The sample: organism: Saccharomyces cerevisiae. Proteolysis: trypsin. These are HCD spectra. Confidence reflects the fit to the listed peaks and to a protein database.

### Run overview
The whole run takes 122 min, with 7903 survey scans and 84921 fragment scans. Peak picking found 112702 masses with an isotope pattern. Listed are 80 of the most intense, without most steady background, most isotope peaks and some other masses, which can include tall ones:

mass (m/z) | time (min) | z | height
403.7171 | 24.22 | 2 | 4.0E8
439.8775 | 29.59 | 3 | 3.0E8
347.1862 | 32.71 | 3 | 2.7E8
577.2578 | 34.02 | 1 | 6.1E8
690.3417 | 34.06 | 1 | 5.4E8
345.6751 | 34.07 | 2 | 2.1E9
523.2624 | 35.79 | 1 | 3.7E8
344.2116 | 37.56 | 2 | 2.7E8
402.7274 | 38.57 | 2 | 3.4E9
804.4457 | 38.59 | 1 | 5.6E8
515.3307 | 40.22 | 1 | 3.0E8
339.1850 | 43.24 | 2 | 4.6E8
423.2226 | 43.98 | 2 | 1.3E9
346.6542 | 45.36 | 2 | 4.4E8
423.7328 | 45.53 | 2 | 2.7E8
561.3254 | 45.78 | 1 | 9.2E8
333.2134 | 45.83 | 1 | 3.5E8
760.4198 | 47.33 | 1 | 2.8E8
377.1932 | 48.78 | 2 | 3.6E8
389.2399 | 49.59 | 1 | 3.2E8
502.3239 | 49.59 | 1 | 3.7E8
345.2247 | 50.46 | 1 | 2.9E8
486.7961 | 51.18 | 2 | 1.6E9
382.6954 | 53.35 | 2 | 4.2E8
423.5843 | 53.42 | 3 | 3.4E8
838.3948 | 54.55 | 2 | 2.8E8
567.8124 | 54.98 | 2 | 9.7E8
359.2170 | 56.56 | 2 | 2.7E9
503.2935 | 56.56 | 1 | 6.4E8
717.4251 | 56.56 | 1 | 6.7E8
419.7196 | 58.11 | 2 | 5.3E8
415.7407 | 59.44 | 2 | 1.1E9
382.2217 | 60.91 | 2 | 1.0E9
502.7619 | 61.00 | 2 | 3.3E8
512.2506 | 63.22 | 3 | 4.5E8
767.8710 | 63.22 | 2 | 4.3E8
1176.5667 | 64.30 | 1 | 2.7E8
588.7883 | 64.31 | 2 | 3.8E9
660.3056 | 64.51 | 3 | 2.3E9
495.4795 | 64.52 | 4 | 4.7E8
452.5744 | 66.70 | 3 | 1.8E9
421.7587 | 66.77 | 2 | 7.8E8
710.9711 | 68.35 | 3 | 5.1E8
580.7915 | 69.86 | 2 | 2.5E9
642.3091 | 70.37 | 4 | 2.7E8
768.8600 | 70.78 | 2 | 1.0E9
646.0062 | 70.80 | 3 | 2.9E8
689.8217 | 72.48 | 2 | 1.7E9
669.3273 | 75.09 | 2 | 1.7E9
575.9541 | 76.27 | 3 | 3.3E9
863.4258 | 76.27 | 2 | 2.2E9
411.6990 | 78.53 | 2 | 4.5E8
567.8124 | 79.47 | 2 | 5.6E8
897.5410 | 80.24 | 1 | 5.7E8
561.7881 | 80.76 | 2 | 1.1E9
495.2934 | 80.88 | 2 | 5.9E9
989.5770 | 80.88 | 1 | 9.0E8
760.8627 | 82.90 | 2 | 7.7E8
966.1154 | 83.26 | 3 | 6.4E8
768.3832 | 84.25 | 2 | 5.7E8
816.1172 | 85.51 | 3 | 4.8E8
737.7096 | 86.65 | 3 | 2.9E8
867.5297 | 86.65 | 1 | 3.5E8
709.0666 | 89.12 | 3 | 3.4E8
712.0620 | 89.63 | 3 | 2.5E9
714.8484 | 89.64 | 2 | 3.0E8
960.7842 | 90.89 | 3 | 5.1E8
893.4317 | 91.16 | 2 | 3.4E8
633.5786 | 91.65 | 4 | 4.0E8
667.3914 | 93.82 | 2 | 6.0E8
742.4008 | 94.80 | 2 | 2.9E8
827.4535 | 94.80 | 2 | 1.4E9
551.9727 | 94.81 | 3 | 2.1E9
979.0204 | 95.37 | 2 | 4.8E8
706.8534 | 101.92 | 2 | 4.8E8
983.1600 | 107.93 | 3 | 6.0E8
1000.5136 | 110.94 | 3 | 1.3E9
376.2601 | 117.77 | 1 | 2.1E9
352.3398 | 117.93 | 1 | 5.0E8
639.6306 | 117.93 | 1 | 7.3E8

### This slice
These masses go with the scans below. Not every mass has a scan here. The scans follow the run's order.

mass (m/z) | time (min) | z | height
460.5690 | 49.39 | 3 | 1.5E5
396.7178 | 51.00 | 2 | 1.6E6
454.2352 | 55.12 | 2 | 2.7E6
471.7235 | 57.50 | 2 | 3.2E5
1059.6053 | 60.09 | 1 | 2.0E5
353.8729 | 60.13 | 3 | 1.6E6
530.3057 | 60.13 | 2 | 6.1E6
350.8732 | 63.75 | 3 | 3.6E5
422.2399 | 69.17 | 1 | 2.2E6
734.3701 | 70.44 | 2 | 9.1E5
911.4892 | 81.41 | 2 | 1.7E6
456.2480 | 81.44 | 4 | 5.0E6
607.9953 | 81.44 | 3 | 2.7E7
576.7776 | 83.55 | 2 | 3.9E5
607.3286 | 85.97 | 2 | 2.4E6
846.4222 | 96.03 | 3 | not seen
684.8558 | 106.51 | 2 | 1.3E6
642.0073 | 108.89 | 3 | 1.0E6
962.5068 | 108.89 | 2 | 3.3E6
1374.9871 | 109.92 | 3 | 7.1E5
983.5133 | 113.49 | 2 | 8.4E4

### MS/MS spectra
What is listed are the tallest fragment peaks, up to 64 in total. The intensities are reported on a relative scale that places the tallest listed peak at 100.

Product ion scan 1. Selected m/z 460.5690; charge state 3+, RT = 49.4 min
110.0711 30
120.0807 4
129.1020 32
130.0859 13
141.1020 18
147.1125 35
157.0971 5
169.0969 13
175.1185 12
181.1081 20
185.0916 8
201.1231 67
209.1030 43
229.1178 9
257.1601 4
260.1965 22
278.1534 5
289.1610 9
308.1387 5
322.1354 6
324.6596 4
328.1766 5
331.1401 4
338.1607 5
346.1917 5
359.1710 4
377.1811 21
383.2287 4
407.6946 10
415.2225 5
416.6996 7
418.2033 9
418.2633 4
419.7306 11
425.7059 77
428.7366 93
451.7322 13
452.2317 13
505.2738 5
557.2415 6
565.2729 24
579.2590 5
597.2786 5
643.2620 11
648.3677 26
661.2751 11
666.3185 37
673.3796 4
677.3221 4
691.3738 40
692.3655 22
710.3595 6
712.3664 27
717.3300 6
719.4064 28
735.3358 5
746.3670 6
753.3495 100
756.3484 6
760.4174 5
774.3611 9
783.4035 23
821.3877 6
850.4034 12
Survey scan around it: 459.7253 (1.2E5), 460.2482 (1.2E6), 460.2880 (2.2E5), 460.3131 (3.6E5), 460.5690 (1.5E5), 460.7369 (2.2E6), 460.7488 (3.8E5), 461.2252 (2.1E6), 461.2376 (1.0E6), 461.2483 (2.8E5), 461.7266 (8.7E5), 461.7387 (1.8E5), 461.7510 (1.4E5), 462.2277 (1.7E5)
Possible identities:
* TVKSNPSYQAER | good
Labelled peaks: 175.1185 is y1, 666.3185 is y5, 753.3495 is y6, 377.1811 is y6 2+, 850.4034 is y7, 425.7059 is y7 2+, 201.1231 is b2, 324.6596 is y5-H2O 2+, 735.3358 is y6-H2O, 416.6996 is y7-H2O 2+

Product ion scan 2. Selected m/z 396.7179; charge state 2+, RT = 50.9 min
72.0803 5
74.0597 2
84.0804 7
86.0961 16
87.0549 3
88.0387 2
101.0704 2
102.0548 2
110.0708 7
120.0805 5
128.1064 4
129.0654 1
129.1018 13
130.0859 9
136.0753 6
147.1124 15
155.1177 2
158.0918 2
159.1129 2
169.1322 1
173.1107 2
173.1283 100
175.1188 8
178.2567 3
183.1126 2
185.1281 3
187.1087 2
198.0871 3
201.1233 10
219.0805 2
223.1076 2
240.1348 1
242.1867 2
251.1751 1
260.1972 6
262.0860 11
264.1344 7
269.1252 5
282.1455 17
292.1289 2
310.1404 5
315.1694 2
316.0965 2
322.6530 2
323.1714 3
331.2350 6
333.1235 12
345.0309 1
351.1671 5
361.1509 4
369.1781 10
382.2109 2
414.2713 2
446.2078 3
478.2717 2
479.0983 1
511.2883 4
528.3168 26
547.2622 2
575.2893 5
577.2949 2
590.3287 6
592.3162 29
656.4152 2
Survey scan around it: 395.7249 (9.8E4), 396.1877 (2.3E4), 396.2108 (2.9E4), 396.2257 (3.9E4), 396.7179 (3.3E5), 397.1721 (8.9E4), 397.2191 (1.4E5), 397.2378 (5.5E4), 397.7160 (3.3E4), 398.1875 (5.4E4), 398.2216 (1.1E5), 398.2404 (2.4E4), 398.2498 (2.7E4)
Possible identities:
* SINM[+15.9949]ALK | firm
Labelled peaks: 147.1124 is y1, 260.1972 is y2, 331.2350 is y3, 478.2717 is y4, 592.3162 is y5, 201.1233 is b2, 315.1694 is b3, 129.1018 is y1-H2O, 130.0859 is y1-NH3, 242.1867 is y2-H2O, 414.2713 is y4-CH4SO, 528.3168 is y5-CH4SO, 575.2893 is y5-NH3, 183.1126 is b2-H2O, 173.1283 is a2, 185.1281 is internal AL, 219.0805 is internal M[+15.9949]A, 262.0860 is internal NM[+15.9949], 333.1235 is internal NM[+15.9949]A, 446.2078 is internal INM[+15.9949]A, 84.0804 is imm(K-NH3), 86.0961 is imm(L/I), 87.0549 is imm(N)

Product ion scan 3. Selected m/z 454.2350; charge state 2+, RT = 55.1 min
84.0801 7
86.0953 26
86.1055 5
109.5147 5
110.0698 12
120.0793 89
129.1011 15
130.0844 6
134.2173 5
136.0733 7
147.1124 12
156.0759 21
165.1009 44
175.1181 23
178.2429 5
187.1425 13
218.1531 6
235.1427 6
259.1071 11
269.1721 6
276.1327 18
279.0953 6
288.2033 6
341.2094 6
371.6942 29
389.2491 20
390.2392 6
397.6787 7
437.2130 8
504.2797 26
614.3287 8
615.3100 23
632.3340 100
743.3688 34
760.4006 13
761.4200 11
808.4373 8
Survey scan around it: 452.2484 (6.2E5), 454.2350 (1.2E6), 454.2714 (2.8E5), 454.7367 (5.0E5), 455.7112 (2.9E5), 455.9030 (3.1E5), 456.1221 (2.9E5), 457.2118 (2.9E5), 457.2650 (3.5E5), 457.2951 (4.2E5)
Possible identities:
* FQQDTLR | firm
Labelled peaks: 175.1181 is y1, 288.2033 is y2, 389.2491 is y3, 504.2797 is y4, 632.3340 is y5, 760.4006 is y6, 276.1327 is b2, 614.3287 is y5-H2O, 615.3100 is y5-NH3, 743.3688 is y6-NH3, 371.6942 is y6-H2O 2+, 259.1071 is b2-NH3, 86.0953 is imm(L/I), 120.0793 is imm(F)

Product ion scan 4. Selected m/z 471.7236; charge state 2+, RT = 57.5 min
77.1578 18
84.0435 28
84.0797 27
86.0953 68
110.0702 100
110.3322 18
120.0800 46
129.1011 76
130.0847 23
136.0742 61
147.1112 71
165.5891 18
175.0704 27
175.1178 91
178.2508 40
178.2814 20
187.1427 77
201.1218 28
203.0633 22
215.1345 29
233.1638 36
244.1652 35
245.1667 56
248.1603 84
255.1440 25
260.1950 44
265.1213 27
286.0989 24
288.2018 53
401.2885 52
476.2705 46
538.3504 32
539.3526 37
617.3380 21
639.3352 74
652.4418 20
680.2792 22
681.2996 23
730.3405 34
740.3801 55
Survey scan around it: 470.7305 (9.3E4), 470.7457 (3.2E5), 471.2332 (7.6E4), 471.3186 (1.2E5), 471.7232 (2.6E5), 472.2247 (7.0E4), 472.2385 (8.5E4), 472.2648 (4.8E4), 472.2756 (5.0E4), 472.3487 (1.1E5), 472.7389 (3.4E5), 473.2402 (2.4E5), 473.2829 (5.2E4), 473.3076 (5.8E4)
Possible identities:
* DSTYLDTK | firm
Labelled peaks: 147.1112 is y1, 248.1603 is y2, 476.2705 is y4, 639.3352 is y5, 740.3801 is y6, 203.0633 is b2, 129.1011 is y1-H2O, 130.0847 is y1-NH3, 286.0989 is b3-H2O, 175.0704 is a2, 84.0797 is imm(K-NH3), 86.0953 is imm(L/I), 136.0742 is imm(Y)

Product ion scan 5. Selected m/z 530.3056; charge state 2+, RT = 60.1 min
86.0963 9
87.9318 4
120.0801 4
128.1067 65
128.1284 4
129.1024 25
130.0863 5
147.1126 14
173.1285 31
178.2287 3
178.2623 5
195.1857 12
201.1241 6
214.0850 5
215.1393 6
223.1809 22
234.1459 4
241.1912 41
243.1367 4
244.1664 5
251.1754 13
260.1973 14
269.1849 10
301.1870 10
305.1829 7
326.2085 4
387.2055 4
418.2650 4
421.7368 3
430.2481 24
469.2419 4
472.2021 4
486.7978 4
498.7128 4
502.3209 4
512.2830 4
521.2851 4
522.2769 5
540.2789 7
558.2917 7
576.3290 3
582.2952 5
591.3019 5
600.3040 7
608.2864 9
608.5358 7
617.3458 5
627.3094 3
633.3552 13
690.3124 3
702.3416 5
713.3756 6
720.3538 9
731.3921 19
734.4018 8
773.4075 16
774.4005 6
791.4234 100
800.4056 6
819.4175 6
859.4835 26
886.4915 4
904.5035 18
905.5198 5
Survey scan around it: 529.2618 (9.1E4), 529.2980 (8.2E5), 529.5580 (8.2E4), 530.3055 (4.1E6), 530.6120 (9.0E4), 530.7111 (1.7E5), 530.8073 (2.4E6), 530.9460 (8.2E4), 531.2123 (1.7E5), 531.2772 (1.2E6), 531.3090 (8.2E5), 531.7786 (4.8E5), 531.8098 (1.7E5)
Possible identities:
* SIKNDIEIK | firm
Labelled peaks: 147.1126 is y1, 260.1973 is y2, 502.3209 is y4, 617.3458 is y5, 731.3921 is y6, 859.4835 is y7, 430.2481 is y7 2+, 486.7978 is y8 2+, 201.1241 is b2, 558.2917 is b5, 800.4056 is b7, 129.1024 is y1-H2O, 130.0863 is y1-NH3, 713.3756 is y6-H2O, 421.7368 is y7-NH3 2+, 540.2789 is b5-H2O, 173.1285 is a2, 472.2021 is internal NDIE, 86.0963 is imm(L/I)

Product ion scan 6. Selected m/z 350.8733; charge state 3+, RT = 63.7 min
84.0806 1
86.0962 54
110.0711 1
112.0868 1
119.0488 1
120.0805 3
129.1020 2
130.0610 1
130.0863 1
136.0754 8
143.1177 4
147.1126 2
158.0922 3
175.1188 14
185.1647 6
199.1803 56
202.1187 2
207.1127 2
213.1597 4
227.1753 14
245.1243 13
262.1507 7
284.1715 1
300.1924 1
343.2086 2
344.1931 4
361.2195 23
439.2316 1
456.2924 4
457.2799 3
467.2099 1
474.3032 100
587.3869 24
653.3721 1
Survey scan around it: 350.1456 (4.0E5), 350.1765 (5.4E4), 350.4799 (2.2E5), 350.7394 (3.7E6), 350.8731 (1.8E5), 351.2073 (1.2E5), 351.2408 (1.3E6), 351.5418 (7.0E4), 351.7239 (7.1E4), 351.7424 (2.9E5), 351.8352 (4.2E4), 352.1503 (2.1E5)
Possible identities:
* GLINANLAHK | fair
* HPALGTISVR | speculative
Another sequence also explains some of the peaks.
Labelled peaks, taking the likeliest candidate: 147.1126 is y1, 284.1715 is y2, 653.3721 is y6, 129.1020 is y1-H2O, 130.0863 is y1-NH3, 143.1177 is a2, 84.0806 is imm(K-NH3), 86.0962 is imm(L/I), 110.0711 is imm(H)

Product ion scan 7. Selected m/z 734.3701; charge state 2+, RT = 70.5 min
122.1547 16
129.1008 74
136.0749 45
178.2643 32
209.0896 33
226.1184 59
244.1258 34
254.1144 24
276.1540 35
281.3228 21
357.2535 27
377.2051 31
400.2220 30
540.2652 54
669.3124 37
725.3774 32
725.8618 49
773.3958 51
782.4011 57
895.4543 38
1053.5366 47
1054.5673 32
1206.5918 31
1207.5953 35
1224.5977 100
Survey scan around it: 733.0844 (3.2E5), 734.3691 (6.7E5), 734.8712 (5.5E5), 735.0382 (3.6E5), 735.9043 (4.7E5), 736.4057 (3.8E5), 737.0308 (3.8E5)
Possible identities:
* DKGNSALLEYTEK | firm
Labelled peaks: 276.1540 is y2, 377.2051 is y3, 540.2652 is y4, 669.3124 is y5, 782.4011 is y6, 1053.5366 is y9, 1224.5977 is y11, 244.1258 is b2, 400.2220 is b8 2+, 129.1008 is y1-H2O, 1206.5918 is y11-H2O, 1207.5953 is y11-NH3, 226.1184 is b2-H2O, 725.3774 is p-H2O 2+, 725.8618 is p-NH3 2+, 136.0749 is imm(Y)

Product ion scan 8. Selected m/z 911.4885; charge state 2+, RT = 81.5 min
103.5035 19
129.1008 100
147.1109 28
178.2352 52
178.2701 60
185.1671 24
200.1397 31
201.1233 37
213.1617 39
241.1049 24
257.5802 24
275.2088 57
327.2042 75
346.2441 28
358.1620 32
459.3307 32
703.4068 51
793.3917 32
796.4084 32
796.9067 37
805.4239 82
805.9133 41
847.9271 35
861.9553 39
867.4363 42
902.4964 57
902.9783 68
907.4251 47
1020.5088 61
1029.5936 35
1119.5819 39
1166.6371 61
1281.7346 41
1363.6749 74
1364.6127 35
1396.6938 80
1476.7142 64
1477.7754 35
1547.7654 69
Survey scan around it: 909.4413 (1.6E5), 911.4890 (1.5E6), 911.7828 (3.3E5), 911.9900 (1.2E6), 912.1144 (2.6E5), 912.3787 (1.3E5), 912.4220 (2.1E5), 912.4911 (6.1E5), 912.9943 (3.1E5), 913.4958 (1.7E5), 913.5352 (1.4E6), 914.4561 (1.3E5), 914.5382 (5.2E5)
Possible identities:
* VLNVDDHNLVEDLAKK | firm
Labelled peaks: 147.1109 is y1, 275.2088 is y2, 346.2441 is y3, 459.3307 is y4, 703.4068 is y6, 1029.5936 is y9, 1166.6371 is y10, 1396.6938 is y12, 805.4239 is y14 2+, 861.9553 is y15 2+, 213.1617 is b2, 327.2042 is b3, 793.3917 is b7, 907.4251 is b8, 1020.5088 is b9, 1119.5819 is b10, 1363.6749 is b12, 1476.7142 is b13, 1547.7654 is b14, 129.1008 is y1-H2O, 1477.7754 is y13-H2O, 796.4084 is y14-H2O 2+, 796.9067 is y14-NH3 2+, 185.1671 is a2, 902.4964 is p-H2O 2+, 902.9783 is p-NH3 2+, 200.1397 is internal AK, 358.1620 is internal EDL

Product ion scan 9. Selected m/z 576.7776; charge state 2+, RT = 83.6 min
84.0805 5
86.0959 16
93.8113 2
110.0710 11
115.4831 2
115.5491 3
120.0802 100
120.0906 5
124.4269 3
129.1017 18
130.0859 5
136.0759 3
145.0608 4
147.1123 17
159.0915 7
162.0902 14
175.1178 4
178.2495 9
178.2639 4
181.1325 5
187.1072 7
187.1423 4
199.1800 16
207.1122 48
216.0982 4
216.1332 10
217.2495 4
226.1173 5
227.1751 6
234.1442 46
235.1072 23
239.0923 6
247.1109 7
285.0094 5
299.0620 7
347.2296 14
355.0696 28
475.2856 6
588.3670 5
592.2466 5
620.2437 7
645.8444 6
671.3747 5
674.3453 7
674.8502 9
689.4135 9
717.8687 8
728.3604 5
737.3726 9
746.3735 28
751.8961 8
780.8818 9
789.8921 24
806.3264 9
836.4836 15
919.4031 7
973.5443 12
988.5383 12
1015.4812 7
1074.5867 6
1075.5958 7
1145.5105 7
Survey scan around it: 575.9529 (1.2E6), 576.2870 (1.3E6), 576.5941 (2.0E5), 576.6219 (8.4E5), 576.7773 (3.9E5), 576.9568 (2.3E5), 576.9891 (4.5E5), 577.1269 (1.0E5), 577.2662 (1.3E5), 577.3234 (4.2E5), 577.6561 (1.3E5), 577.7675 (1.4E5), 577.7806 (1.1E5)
Possible identities:
* HGDFYWLSK | firm
Labelled peaks: 147.1123 is y1, 234.1442 is y2, 347.2296 is y3, 1015.4812 is y8, 620.2437 is b5, 806.3264 is b6, 919.4031 is b7, 129.1017 is y1-H2O, 130.0859 is y1-NH3, 216.1332 is y2-H2O, 592.2466 is a5, 84.0805 is imm(K-NH3), 86.0959 is imm(L/I), 110.0710 is imm(H), 120.0802 is imm(F), 136.0759 is imm(Y), 159.0915 is imm(W)

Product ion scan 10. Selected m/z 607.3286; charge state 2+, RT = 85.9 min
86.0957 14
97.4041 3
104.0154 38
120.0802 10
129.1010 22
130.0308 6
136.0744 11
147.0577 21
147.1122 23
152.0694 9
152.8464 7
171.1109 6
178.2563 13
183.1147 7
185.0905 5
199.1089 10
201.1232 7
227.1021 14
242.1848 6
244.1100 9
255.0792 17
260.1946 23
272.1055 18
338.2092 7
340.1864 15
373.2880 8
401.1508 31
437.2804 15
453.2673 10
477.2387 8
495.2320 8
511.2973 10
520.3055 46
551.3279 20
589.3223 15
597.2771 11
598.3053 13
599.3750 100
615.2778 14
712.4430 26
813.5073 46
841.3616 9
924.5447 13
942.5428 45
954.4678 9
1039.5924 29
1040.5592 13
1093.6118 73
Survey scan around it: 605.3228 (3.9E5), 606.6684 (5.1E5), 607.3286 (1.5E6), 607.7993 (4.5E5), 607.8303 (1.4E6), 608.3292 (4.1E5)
Possible identities:
* C[+71.0371]PETIPEILK | good
Labelled peaks: 147.1122 is y1, 260.1946 is y2, 373.2880 is y3, 599.3750 is y5, 813.5073 is y7, 942.5428 is y8, 1039.5924 is y9, 520.3055 is y9 2+, 272.1055 is b2, 401.1508 is b3, 615.2778 is b5, 841.3616 is b7, 954.4678 is b8, 129.1010 is y1-H2O, 242.1848 is y2-H2O, 924.5447 is y8-H2O, 511.2973 is y9-H2O 2+, 597.2771 is b5-H2O, 147.0577 is a1, 244.1100 is a2, 199.1089 is internal PE-CO, 227.1021 is internal PE, 340.1864 is internal IPE, 453.2673 is internal IPEI, 86.0957 is imm(L/I)

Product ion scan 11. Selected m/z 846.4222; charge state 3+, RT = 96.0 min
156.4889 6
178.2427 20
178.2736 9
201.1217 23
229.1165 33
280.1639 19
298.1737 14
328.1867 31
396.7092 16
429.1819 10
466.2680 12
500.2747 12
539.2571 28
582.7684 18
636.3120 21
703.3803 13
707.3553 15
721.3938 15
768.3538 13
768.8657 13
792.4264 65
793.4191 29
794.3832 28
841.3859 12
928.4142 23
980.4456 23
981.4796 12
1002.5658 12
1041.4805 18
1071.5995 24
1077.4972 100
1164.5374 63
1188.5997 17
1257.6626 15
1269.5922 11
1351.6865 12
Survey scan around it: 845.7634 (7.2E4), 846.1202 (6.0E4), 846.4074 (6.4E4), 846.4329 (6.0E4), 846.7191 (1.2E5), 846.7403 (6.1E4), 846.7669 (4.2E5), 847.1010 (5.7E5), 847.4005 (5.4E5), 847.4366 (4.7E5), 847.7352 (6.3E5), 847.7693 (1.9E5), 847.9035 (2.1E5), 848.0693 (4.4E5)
Possible identities:
* DIVM[+15.9949]TQAPLSVSVTPGESASISC[+71.0371]R isolated at M+2 | good
Labelled peaks: 636.3120 is y5, 707.3553 is y6, 794.3832 is y7, 980.4456 is y9, 1077.4972 is y10, 539.2571 is y10 2+, 229.1165 is b2, 328.1867 is b3, 201.1217 is a2, 280.1639 is internal PLS-H2O, 298.1737 is internal PLS

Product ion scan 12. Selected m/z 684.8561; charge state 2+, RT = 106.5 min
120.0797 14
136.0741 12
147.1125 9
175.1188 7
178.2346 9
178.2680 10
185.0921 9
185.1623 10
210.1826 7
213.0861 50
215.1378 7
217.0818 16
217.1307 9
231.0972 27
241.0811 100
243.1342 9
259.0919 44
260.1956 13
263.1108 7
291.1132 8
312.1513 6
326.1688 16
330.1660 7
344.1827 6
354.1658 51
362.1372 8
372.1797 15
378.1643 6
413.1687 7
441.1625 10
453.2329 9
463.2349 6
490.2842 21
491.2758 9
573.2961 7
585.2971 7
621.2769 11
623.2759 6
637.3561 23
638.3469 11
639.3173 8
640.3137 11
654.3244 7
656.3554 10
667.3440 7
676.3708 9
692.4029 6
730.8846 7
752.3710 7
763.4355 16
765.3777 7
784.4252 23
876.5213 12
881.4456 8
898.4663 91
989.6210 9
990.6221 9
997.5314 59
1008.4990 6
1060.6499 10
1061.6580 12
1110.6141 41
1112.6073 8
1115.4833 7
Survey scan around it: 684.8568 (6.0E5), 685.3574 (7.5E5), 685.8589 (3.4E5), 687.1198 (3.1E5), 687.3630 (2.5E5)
Possible identities:
* [+42.0106]-SELVNFFTELK | fair
Labelled peaks: 147.1125 is y1, 260.1956 is y2, 490.2842 is y4, 637.3561 is y5, 784.4252 is y6, 898.4663 is y7, 997.5314 is y8, 1110.6141 is y9, 259.0919 is b2, 372.1797 is b3, 585.2971 is b5, 881.4456 is y7-NH3, 241.0811 is b2-H2O, 354.1658 is b3-H2O, 453.2329 is b4-H2O, 231.0972 is a2, 344.1827 is a3, 215.1378 is internal EL-CO, 243.1342 is internal EL, 378.1643 is internal FTE, 120.0797 is imm(F)

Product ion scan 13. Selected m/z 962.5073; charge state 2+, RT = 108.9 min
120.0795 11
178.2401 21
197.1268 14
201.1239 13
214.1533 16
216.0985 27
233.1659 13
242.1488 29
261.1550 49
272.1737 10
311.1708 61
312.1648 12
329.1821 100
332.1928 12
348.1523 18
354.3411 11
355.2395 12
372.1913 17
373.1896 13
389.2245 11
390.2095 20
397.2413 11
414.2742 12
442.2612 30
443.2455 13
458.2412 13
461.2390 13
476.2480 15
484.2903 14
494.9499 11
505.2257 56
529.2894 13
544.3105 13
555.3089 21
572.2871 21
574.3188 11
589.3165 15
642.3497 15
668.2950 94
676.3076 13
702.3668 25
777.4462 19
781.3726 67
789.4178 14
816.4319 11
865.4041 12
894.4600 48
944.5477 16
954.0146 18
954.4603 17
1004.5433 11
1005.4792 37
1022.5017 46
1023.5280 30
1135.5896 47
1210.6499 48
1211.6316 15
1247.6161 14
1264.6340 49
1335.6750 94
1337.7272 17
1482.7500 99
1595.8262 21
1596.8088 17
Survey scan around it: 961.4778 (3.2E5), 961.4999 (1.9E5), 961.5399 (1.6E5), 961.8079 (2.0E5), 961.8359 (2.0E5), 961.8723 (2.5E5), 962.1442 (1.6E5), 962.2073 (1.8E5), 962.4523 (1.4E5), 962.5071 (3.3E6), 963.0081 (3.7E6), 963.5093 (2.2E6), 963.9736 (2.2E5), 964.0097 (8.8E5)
Possible identities:
* LSQLFAEIQLIYDENK | firm
Labelled peaks: 261.1550 is y2, 505.2257 is y4, 668.2950 is y5, 781.3726 is y6, 894.4600 is y7, 1022.5017 is y8, 1135.5896 is y9, 1264.6340 is y10, 1335.6750 is y11, 1482.7500 is y12, 1595.8262 is y13, 201.1239 is b2, 329.1821 is b3, 442.2612 is b4, 789.4178 is b7, 372.1913 is y3-H2O, 1005.4792 is y8-NH3, 1247.6161 is y10-NH3, 311.1708 is b3-H2O, 642.3497 is b6-H2O, 414.2742 is a4, 214.1533 is internal QL-CO, 216.0985 is internal SQ, 242.1488 is internal QL, 461.2390 is internal LFAE, 476.2480 is internal SQLF, 120.0795 is imm(F)

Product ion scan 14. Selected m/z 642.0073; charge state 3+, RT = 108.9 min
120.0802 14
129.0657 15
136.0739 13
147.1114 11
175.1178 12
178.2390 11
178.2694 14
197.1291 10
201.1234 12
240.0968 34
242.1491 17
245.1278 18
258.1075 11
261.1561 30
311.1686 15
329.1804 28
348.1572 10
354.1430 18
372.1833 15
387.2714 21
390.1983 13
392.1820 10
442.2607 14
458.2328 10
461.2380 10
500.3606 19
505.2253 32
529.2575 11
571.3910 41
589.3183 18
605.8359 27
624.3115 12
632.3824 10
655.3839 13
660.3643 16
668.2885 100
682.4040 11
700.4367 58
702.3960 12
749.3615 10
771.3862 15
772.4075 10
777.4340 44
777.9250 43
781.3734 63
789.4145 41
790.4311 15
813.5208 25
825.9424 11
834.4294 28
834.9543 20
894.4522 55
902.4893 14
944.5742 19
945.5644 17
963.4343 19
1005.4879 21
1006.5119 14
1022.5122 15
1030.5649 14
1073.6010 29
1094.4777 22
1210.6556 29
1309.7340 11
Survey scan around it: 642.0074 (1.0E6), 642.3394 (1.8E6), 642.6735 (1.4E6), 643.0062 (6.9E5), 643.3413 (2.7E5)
Same neutral mass as scan 13, in a different charge state and at about the same time. Recurring here: scan 13's b4, b7, y2, y4, y5, y6, y7 and y8.
Possible identities:
* LSQLFAEIQLIYDENK | firm
Labelled peaks: 147.1114 is y1, 261.1561 is y2, 390.1983 is y3, 505.2253 is y4, 668.2885 is y5, 781.3734 is y6, 894.4522 is y7, 1022.5122 is y8, 201.1234 is b2, 329.1804 is b3, 442.2607 is b4, 660.3643 is b6, 789.4145 is b7, 902.4893 is b8, 1030.5649 is b9, 372.1833 is y3-H2O, 1005.4879 is y8-NH3, 624.3115 is y10-NH3 2+, 311.1686 is b3-H2O, 348.1572 is internal FAE, 392.1820 is internal IYD, 461.2380 is internal LFAE, 120.0802 is imm(F), 136.0739 is imm(Y)

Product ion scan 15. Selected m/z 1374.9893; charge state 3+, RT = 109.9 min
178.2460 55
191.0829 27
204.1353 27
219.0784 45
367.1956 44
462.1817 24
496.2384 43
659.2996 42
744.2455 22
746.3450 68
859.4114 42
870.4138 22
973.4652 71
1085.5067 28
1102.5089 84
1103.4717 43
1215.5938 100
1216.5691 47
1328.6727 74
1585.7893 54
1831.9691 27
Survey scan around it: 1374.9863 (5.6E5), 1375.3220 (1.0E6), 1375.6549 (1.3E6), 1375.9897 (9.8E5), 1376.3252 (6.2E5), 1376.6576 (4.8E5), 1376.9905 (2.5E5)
Possible identities:
* M[+15.9949]ADQC[+71.0371]DGLQGFLFTHSLGGGTGSGLGSLLLENLSYEYGK | good
Labelled peaks: 204.1353 is y2, 367.1956 is y3, 496.2384 is y4, 659.2996 is y5, 746.3450 is y6, 859.4114 is y7, 973.4652 is y8, 1102.5089 is y9, 1215.5938 is y10, 1328.6727 is y11, 1585.7893 is y14, 219.0784 is b2, 1103.4717 is b21-H2O 2+, 191.0829 is a2

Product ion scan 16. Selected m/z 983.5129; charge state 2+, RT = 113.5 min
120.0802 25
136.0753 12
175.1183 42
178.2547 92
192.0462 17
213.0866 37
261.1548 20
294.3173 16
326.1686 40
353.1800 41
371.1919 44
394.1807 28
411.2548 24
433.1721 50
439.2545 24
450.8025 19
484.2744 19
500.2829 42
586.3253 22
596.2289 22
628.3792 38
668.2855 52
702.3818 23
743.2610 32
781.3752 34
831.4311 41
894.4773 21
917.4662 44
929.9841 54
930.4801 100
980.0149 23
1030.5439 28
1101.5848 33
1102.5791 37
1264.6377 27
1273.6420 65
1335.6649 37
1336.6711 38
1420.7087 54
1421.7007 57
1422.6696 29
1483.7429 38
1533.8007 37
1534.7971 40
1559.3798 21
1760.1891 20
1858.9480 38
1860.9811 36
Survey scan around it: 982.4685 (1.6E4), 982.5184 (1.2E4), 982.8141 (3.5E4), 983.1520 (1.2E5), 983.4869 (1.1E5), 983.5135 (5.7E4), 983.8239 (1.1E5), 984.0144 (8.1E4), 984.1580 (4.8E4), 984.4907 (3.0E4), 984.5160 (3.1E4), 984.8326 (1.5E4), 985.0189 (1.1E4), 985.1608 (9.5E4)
Compared with scan 14, the neutral mass is about 42.01 Da heavier. Recurring here: that scan's y2, y5 and y6. Shifted by that mass: scan 14's b3 to 371.1919, b4 to 484.2744, b6 to 702.3818, b7 to 831.4311.
Possible identities:
* [+42.0106]-LSQLFAEIQLIYDENK | good
Labelled peaks: 261.1548 is y2, 668.2855 is y5, 781.3752 is y6, 1264.6377 is y10, 1335.6649 is y11, 371.1919 is b3, 484.2744 is b4, 702.3818 is b6, 831.4311 is b7, 353.1800 is b3-H2O, 120.0802 is imm(F), 136.0753 is imm(Y), 1336.6711 is y11 iso1

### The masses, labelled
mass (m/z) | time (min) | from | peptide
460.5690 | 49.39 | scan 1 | TVKSNPSYQAER
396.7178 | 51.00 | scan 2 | SINM[+15.9949]ALK
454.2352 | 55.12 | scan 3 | FQQDTLR
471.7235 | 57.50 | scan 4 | DSTYLDTK
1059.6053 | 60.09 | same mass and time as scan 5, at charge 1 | SIKNDIEIK
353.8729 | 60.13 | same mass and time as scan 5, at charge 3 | SIKNDIEIK
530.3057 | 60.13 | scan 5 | SIKNDIEIK
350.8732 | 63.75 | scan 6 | GLINANLAHK (uncertain)
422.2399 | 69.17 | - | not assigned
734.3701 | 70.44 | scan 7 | DKGNSALLEYTEK
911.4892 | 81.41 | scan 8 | VLNVDDHNLVEDLAKK
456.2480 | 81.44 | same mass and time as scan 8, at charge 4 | VLNVDDHNLVEDLAKK
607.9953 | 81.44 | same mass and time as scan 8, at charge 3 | VLNVDDHNLVEDLAKK
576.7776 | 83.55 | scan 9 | HGDFYWLSK
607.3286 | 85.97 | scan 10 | C[+71.0371]PETIPEILK
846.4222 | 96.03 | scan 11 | DIVM[+15.9949]TQAPLSVSVTPGESASISC[+71.0371]R isolated at M+2
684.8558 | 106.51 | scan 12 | [+42.0106]-SELVNFFTELK (uncertain)
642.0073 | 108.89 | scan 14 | LSQLFAEIQLIYDENK
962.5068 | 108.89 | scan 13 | LSQLFAEIQLIYDENK
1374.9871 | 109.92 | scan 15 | M[+15.9949]ADQC[+71.0371]DGLQGFLFTHSLGGGTGSGLGSLLLENLSYEYGK
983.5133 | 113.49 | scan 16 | [+42.0106]-LSQLFAEIQLIYDENK